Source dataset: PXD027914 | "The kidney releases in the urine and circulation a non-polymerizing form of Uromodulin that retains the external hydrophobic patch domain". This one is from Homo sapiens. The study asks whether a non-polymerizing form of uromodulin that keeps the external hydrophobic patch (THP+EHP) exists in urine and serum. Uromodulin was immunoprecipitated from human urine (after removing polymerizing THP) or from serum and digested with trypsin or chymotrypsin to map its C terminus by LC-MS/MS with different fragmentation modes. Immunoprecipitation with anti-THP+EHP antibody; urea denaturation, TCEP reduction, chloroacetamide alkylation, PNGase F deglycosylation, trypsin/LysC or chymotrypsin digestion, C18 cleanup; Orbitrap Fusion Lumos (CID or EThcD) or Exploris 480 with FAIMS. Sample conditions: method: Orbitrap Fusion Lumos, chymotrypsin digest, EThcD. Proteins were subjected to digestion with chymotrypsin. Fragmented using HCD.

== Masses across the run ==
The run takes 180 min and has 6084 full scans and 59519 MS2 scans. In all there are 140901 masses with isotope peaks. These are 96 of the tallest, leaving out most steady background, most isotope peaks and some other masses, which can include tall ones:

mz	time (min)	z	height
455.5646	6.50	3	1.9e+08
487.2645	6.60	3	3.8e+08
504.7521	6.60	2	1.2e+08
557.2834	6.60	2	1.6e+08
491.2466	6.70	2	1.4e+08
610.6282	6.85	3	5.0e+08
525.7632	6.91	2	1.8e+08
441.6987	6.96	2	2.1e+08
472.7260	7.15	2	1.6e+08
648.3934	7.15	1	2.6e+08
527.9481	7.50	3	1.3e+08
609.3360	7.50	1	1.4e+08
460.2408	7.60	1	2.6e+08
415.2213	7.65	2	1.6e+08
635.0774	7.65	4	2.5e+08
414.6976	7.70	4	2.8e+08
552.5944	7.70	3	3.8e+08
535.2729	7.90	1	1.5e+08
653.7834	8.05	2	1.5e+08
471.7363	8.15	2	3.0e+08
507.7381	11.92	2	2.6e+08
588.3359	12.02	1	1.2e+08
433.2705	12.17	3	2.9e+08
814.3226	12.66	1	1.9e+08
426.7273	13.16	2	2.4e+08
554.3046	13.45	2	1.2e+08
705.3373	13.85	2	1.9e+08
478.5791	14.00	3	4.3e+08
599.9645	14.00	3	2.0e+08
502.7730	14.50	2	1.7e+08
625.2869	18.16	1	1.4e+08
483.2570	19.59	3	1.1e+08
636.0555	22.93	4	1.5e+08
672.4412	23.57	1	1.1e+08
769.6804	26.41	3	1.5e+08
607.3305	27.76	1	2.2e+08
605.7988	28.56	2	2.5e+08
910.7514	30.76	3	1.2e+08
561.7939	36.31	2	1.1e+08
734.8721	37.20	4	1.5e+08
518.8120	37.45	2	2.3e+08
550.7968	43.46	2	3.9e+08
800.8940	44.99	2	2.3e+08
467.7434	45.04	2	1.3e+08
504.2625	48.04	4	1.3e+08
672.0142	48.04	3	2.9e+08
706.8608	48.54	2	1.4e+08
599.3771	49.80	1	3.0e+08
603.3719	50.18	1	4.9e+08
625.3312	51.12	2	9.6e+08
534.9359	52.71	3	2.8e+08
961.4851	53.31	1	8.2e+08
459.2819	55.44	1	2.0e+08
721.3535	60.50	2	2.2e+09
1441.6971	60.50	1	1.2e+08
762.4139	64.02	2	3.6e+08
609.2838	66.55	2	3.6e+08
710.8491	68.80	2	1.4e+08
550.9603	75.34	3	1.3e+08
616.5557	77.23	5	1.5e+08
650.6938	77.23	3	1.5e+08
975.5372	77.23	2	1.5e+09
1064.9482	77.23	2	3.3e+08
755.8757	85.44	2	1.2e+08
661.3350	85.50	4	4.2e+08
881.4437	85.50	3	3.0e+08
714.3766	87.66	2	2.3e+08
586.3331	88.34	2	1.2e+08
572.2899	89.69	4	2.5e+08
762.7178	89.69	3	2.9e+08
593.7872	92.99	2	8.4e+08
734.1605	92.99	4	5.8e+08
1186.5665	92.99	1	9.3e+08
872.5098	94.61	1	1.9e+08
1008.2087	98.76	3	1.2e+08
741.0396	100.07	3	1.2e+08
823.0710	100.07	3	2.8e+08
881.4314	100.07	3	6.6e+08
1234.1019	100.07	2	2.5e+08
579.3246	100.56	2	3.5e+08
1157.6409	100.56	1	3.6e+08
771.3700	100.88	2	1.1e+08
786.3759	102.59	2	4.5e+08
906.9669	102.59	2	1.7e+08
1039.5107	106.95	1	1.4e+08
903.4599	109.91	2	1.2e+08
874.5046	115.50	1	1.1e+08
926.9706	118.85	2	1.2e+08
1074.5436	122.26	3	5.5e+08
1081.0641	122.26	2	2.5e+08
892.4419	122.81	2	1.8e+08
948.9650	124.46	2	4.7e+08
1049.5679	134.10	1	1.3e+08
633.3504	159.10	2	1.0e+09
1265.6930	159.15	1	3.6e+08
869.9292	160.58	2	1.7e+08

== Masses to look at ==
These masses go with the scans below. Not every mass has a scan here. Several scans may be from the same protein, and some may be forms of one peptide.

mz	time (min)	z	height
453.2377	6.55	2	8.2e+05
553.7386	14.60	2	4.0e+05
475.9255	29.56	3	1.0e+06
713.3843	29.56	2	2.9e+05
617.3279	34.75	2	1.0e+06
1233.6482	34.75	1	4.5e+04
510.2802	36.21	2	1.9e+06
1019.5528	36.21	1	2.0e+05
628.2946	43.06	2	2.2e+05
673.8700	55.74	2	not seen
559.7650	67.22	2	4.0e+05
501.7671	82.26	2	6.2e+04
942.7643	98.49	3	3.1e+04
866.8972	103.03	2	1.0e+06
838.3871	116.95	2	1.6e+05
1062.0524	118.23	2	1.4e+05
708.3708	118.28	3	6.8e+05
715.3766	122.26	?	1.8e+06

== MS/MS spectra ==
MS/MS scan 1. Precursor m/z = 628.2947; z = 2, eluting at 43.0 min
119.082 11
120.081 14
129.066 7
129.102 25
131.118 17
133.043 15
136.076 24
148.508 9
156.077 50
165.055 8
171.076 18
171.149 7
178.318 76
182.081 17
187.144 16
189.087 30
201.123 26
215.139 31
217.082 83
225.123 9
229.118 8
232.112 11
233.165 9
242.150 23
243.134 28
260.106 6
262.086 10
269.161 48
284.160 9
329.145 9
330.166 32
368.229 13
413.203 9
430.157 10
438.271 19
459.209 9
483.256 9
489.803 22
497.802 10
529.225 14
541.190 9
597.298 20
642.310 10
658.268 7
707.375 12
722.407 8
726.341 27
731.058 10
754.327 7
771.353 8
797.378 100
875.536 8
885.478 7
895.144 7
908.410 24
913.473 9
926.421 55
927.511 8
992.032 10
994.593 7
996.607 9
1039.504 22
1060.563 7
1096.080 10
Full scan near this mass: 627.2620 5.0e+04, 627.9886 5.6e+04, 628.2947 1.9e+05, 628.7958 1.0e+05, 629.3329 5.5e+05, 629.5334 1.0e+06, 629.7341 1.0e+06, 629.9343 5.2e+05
Top hit: TDLEAENDVLH (secure)
From: Alpha-2-macroglobulin (A2M, P01023)
What each peak is:
156.077,y1
189.087,a2
201.123,int. DL-CO
215.139,int. LE-CO
217.082,b2
225.123,int. LE-H2O
229.118,int. DL
243.134,int. LE
269.161,y2
329.145,int. NDV
330.166,b3
368.229,y3
430.157,int. AEND
459.209,b4
483.256,y4
597.298,y5
726.341,y6
797.378,y7
908.410,y8-H2O
926.421,y8
1039.504,y9

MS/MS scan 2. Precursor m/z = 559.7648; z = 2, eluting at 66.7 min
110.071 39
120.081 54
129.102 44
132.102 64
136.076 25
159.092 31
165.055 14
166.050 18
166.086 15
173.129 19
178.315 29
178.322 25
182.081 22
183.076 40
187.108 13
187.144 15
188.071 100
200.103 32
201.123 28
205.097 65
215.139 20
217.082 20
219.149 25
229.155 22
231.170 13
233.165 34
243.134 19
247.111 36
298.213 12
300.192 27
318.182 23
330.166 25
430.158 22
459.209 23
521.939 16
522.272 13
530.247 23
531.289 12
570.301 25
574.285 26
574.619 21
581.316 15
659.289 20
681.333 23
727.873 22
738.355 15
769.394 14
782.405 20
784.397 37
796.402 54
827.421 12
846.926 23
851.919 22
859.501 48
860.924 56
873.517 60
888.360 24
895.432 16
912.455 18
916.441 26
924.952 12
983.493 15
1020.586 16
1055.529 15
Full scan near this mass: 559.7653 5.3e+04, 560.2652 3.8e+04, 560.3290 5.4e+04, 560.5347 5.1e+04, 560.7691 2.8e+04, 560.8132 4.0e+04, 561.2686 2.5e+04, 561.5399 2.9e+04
Compared with scan 1, this peptide measures about 137.06 Da lighter. The peaks in common include that scan's b2, b3 and b4. Shifted by that mass: scan 1's y2 to 132.102 (y1 here), y3 to 231.170 (y2 here).
Top hit: TDLEAENDVL (probable)
From: Alpha-2-macroglobulin (A2M, P01023)
What each peak is:
132.102,y1
217.082,b2
231.170,y2
330.166,b3
459.209,b4
530.247,b5
659.289,b6
888.360,b8

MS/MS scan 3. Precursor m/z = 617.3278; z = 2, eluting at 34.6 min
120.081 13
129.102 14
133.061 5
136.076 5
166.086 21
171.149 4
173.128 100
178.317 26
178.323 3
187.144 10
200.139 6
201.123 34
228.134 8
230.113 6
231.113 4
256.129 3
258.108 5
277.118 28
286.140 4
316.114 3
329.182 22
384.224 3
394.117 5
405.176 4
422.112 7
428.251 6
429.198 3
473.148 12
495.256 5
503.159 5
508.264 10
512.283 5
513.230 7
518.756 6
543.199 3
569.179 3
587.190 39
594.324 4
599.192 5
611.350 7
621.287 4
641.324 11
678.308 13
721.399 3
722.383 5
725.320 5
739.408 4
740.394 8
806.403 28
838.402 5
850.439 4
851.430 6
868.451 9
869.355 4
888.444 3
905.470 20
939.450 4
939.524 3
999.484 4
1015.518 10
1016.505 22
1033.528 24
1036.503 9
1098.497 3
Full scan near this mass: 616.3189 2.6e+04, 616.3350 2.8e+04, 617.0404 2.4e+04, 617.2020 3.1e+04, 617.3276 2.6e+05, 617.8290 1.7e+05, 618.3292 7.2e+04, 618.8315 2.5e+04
Top hit: TVQVKGPTQEF (secure)
From: Alpha-2-macroglobulin (A2M, P01023)
What each peak is:
120.081,immonium F
166.086,y1
173.128,a2
200.139,int. VQ-CO
201.123,b2
228.134,int. VQ
230.113,int. TQ
256.129,int. GPT
258.108,int. QE
277.118,y2-H2O
329.182,b3
384.224,int. KGPT
405.176,y3-H2O
428.251,b4
508.264,y9-H2O 2+
621.287,y5
678.308,y6
806.403,y7
888.444,y8-NH3
905.470,y8
939.524,b9
1015.518,y9-H2O
1016.505,y9-NH3
1033.528,y9

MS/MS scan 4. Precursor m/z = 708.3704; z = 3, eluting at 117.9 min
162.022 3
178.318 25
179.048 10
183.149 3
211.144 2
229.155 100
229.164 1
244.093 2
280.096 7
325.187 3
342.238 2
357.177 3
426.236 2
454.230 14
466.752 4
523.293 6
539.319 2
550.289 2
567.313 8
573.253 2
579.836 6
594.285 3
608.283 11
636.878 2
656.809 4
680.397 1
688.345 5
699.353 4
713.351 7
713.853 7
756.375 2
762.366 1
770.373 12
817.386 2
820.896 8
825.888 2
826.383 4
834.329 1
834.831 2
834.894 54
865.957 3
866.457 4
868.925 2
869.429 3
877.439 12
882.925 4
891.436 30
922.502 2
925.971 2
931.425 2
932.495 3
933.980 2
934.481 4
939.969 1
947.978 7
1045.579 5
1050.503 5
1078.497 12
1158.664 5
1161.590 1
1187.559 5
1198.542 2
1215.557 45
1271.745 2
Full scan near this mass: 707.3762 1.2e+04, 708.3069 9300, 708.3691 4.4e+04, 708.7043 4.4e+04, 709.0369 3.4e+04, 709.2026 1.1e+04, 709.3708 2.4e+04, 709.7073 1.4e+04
Top hit: RVVSMDENFHPLNELIPL (secure)
From: Alpha-2-macroglobulin (A2M, P01023)
What each peak is:
211.144,y2-H2O
229.155,y2
244.093,int. EN
325.187,int. PLN
342.238,y3
357.177,int. LNE
454.230,int. PLNE
567.313,int. PLNEL
608.283,b10 2+
656.809,b11 2+
680.397,y6-H2O
688.345,b6
713.351,b12 2+
713.853,b12 2+ isotope
770.373,b13 2+
817.386,b7
825.888,b14-H2O 2+
826.383,b14-NH3 2+
834.894,b14 2+
882.925,b15-NH3 2+
891.436,b15 2+
931.425,b8
947.978,b16 2+
1050.503,a9
1078.497,b9
1187.559,a10
1198.542,b10-NH3
1215.557,b10

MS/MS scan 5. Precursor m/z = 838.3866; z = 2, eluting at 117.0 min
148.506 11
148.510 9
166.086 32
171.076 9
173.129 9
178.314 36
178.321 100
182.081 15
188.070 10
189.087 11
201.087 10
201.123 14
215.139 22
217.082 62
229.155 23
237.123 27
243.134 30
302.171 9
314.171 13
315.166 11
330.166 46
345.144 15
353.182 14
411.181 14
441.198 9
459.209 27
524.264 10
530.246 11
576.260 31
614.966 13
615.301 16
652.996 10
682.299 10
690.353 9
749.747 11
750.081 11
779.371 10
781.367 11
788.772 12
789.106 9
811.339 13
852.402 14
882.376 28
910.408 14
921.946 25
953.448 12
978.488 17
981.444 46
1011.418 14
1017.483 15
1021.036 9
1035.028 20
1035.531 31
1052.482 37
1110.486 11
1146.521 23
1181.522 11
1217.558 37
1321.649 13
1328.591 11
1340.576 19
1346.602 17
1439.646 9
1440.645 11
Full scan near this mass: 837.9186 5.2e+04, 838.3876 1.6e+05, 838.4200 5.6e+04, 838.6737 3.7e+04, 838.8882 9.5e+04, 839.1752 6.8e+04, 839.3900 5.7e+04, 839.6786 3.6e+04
Relative to scan 1, the neutral mass is about 420.18 Da heavier. Recurring here: that scan's b2, b3 and b4. Shifted by that mass: that scan's y1 to 576.260 (y5 here), y5 to 1017.483 (y9 here), y6 to 1146.521 (y10 here), y7 to 1217.558 (y11 here), y8 to 1346.602 (y12 here).
Top hit: TDLEAENDVLHCVAF (secure)
From: Alpha-2-macroglobulin (A2M, P01023)
What each peak is:
166.086,y1
189.087,a2
217.082,b2
237.123,y2
302.171,a3
314.171,int. LEA
330.166,b3
411.181,int. HCVA
441.198,b4-H2O
459.209,b4
530.246,b5
576.260,y5
1017.483,y9
1146.521,y10
1217.558,y11
1328.591,y12-H2O
1340.576,b12
1346.602,y12
1439.646,b13
1440.645,b13 isotope

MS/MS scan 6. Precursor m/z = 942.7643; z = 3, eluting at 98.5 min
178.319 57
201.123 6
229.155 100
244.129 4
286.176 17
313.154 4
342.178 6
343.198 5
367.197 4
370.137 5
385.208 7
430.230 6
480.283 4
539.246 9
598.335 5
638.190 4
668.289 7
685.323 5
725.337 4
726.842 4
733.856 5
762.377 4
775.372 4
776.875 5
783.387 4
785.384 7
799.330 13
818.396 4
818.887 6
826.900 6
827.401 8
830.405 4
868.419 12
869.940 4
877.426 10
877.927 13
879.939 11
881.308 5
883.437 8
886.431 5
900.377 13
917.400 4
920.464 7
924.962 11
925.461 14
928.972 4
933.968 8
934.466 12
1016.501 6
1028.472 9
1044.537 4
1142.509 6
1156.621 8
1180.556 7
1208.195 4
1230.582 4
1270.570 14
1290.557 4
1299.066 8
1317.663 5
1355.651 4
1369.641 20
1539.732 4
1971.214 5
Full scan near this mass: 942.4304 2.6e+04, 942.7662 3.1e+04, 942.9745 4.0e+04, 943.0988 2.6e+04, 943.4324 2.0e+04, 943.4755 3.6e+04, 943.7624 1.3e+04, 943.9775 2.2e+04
Top hit: EAENDVLHC(cam)VAFAVPKSSSNEEVM(ox)F via the M+1 peak (uncertain)
From: Alpha-2-macroglobulin (A2M, P01023), if the peptide is right
What each peak is:
685.323,y12 2+
826.900,b15 2+
827.401,b15 2+ isotope
925.461,b17-H2O 2+
934.466,b17 2+
1270.570,y11
1369.641,y12

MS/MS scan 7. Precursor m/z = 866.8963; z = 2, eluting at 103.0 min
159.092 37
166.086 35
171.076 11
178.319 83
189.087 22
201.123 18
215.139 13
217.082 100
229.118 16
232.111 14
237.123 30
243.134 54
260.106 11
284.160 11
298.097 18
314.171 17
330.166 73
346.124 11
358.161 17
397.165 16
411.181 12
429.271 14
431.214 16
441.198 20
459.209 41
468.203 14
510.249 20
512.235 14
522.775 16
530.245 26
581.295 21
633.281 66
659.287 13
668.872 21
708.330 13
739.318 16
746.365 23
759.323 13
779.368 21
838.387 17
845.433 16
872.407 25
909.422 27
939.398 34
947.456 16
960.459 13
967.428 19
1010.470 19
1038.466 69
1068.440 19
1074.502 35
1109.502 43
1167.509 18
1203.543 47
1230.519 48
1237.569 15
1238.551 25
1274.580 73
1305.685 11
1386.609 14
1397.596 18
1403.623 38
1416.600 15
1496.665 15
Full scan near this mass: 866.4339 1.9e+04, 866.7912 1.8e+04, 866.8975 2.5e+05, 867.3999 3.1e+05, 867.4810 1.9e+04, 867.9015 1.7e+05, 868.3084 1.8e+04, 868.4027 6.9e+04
Compared with scan 5, this peptide measures about 57.02 Da heavier. The peaks in common include scan 5's b2, b3, b4, b5, y1 and y2. Shifted by that mass: scan 5's b12 to 1397.596, b13 to 1496.665, y5 to 633.281, y9 to 1074.502, y10 to 1203.543.
Top hit: TDLEAENDVLHC(cam)VAF (secure)
From: Alpha-2-macroglobulin (A2M, P01023)
What each peak is:
166.086,y1
189.087,a2
201.123,int. DL-CO
215.139,int. LE-CO
217.082,b2
229.118,int. DL
232.111,int. C(cam)V-CO
237.123,y2
243.134,int. LE
260.106,int. C(cam)V
298.097,int. HC(cam)
314.171,int. LEA
330.166,b3
358.161,int. DLE
397.165,int. HC(cam)V
411.181,int. LHC(cam)
431.214,a4
441.198,b4-H2O
459.209,b4
468.203,int. HC(cam)VA
510.249,int. VLHC(cam)
512.235,b5-H2O
530.245,b5
633.281,y5
659.287,b6
746.365,y6
845.433,y7
960.459,y8
1074.502,y9
1203.543,y10
1237.569,b11
1274.580,y11
1386.609,y12-NH3
1397.596,b12
1403.623,y12
1496.665,b13

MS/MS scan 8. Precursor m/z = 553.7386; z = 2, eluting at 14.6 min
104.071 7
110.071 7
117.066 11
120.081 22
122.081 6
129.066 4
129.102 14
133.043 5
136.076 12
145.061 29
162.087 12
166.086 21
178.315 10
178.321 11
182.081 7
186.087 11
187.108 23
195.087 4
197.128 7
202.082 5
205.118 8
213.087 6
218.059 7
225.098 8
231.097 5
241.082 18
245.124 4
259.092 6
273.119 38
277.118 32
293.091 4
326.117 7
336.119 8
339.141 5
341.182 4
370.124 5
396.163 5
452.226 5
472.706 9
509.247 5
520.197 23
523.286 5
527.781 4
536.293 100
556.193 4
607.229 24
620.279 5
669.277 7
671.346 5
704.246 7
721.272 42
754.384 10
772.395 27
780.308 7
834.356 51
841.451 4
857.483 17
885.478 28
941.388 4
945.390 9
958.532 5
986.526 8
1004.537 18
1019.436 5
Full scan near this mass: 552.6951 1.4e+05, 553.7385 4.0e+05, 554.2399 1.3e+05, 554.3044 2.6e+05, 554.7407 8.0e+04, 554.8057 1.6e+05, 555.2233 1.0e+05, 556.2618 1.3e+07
Top hit: SGQLNSHGC(cam)F (secure)
From: Alpha-2-macroglobulin (A2M, P01023)
What each peak is:
110.071,immonium H
117.066,a2
120.081,immonium F
133.043,immonium C(cam)
145.061,b2
166.086,y1
245.124,a3
273.119,b3
326.117,y2
339.141,int. NSH
396.163,int. NSHG
452.226,int. LNSH
472.706,y8-H2O 2+
520.197,y4
607.229,y5
704.246,y6-NH3
721.272,y6
834.356,y7
941.388,b9
945.390,y8-NH3
1019.436,y9

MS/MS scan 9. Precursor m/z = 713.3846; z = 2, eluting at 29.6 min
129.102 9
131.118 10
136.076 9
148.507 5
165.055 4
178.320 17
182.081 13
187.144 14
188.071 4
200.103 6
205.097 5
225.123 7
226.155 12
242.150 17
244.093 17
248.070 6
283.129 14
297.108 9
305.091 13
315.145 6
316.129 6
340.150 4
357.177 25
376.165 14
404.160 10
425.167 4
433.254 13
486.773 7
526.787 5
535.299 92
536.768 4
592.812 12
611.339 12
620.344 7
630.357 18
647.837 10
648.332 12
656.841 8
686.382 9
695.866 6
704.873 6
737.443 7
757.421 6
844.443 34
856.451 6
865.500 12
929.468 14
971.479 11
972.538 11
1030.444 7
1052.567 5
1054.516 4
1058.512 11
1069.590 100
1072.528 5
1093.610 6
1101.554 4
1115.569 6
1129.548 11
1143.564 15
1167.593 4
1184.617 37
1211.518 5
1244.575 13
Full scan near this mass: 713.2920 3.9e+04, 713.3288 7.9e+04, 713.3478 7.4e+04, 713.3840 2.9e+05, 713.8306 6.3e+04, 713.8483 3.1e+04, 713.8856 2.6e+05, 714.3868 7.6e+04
Top hit: IQDPKGNRIAQW (secure)
From: Alpha-2-macroglobulin (A2M, P01023)
What each peak is:
200.103,int. AQ
205.097,y1
225.123,b2-NH3
226.155,int. PK
242.150,b2
244.093,int. QD
315.145,y2-H2O
316.129,y2-NH3
340.150,b3-NH3
357.177,b3
486.773,y8 2+
526.787,y9-NH3 2+
535.299,y9 2+
592.812,y10 2+
611.339,b11 2+
647.837,y11-H2O 2+
648.332,y11-NH3 2+
656.841,y11 2+
704.873,parent-NH3 2+
844.443,y7
972.538,y8
1052.567,y9-NH3
1069.590,y9
1093.610,b10
1167.593,y10-NH3
1184.617,y10

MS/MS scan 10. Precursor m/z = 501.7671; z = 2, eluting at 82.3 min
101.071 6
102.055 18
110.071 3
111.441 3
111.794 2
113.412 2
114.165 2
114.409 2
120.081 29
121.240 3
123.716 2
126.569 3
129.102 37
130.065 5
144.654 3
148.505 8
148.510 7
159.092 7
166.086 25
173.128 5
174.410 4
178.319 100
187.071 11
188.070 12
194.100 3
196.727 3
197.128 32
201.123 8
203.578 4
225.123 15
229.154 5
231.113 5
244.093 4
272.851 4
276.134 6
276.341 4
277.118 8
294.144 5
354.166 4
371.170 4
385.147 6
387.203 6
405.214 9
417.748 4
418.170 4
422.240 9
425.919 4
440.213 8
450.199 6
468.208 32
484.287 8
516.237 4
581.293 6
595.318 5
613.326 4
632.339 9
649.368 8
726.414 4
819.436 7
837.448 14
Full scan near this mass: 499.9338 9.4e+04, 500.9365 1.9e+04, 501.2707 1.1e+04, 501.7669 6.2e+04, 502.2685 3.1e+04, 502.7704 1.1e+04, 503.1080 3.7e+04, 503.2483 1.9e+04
Top hit: (pyro)-QLEGGLKQF (secure)
From: Alpha-2-macroglobulin (A2M, P01023)
What each peak is:
101.071,immonium Q
102.055,immonium E
120.081,immonium F
166.086,y1
197.128,a2
225.123,b2
244.093,int. EGG
276.134,y2-H2O
277.118,y2-NH3
294.144,y2
354.166,b3
405.214,y3-NH3
422.240,y3
440.213,a5
450.199,b5-H2O
468.208,b5
581.293,b6
632.339,y6-NH3
649.368,y6
819.436,b8-H2O
837.448,b8

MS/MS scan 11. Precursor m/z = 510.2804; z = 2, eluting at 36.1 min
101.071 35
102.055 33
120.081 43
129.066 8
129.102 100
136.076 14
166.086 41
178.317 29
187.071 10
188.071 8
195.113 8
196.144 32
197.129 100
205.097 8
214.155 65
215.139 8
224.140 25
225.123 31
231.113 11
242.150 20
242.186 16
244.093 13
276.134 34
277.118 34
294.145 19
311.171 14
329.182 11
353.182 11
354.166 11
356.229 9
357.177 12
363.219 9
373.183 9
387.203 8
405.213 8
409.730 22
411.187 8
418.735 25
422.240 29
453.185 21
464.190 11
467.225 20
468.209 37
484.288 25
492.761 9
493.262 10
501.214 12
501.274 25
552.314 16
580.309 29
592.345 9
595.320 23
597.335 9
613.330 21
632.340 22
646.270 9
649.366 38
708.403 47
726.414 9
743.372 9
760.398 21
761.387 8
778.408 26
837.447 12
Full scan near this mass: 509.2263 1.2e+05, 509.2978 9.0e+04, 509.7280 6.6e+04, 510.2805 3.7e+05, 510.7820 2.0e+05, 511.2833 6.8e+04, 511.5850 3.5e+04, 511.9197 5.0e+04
Compared with scan 10, this peptide measures about 17.03 Da heavier. Shared peaks include scan 10's y1, y2, y3 and y6. Shifted by that mass: that scan's b2 to 242.150.
Top hit: QLEGGLKQF (secure)
From: Alpha-2-macroglobulin (A2M, P01023)
What each peak is:
101.071,a1
102.055,immonium E
120.081,immonium F
166.086,y1
187.071,int. EG
214.155,a2
224.140,b2-H2O
225.123,b2-NH3
242.150,b2
242.186,int. LK
244.093,int. EGG
276.134,y2-H2O
277.118,y2-NH3
294.145,y2
353.182,b3-H2O
354.166,b3-NH3
356.229,int. GGLK
357.177,int. LEGG
405.213,y3-NH3
411.187,b4-NH3
418.735,b8-H2O 2+
422.240,y3
467.225,b5-H2O
468.209,b5-NH3
501.274,parent-H2O 2+
580.309,b6-H2O
592.345,y5
632.340,y6-NH3
649.366,y6
708.403,b7-H2O
726.414,b7
760.398,y7-H2O
761.387,y7-NH3
778.408,y7
837.447,b8-NH3

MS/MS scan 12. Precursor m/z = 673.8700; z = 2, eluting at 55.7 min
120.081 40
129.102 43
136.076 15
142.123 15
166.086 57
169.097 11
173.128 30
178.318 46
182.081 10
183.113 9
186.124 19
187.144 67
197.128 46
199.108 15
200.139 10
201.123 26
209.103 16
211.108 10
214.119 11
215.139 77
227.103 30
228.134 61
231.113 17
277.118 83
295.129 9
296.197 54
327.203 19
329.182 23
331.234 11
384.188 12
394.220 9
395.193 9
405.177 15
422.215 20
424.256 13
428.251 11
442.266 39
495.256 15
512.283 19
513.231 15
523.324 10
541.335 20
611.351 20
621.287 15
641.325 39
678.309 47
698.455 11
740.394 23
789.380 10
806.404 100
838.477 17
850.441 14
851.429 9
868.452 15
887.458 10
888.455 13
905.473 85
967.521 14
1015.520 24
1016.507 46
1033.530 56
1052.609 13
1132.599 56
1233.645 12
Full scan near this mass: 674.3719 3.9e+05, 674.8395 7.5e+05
Compared with scan 3, this peptide measures about 113.08 Da heavier. The peaks in common include scan 3's y1, y5, y6, y7, y8 and y9. Moved by the same mass: that scan's b3 to 442.266 (b4 here), b4 to 541.335 (b5 here), b9 to 1052.609 (b10 here).
Top hit: LTVQVKGPTQEF (secure)
From: Alpha-2-macroglobulin (A2M, P01023)
What each peak is:
120.081,immonium F
166.086,y1
173.128,int. TV-CO
183.113,int. TV-H2O
186.124,int. KG
187.144,a2
197.128,b2-H2O
199.108,int. PT
200.139,int. VQ-CO
201.123,int. TV
215.139,b2
228.134,int. VQ
277.118,y2-H2O
295.129,y2
296.197,b3-H2O
327.203,int. VQV
329.182,int. TVQ
384.188,int. GPTQ
395.193,y7-NH3 2+
405.177,y3-H2O
424.256,b4-H2O
428.251,int. TVQV
442.266,b4
523.324,b5-H2O
541.335,b5
621.287,y5
678.309,y6
789.380,y7-NH3
806.404,y7
887.458,y8-H2O
905.473,y8
1015.520,y9-H2O
1016.507,y9-NH3
1033.530,y9
1052.609,b10
1132.599,y10
1233.645,y11

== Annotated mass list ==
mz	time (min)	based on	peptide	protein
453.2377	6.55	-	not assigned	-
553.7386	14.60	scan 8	SGQLNSHGC(cam)F	A2M
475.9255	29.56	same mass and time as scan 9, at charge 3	IQDPKGNRIAQW	A2M
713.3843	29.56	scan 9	IQDPKGNRIAQW	A2M
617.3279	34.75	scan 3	TVQVKGPTQEF	A2M
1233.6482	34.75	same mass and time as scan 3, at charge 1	TVQVKGPTQEF	A2M
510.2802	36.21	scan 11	QLEGGLKQF	A2M
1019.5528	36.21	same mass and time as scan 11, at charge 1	QLEGGLKQF	A2M
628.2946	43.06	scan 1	TDLEAENDVLH	A2M
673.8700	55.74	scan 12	LTVQVKGPTQEF	A2M
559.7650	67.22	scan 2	TDLEAENDVL	A2M
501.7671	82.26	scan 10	(pyro)-QLEGGLKQF	A2M
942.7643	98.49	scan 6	EAENDVLHC(cam)VAFAVPKSSSNEEVM(ox)F via the M+1 peak (only a guess)	A2M, if the peptide is right
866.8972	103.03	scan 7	TDLEAENDVLHC(cam)VAF	A2M
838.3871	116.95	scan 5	TDLEAENDVLHCVAF	A2M
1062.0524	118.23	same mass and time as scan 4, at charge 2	RVVSMDENFHPLNELIPL	A2M
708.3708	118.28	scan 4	RVVSMDENFHPLNELIPL	A2M
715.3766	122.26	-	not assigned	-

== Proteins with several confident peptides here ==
- Scans 1, 2, 3, 4, 5, 7, 8, 9, 10, 11 and 12: 9 peptides of Alpha-2-macroglobulin (A2M, P01023). These scans cover residues 75-89, 103-114, 147-164, 167-178, 182-190 and 291-300 of its 1474 residues. Scan 6 may belong here too.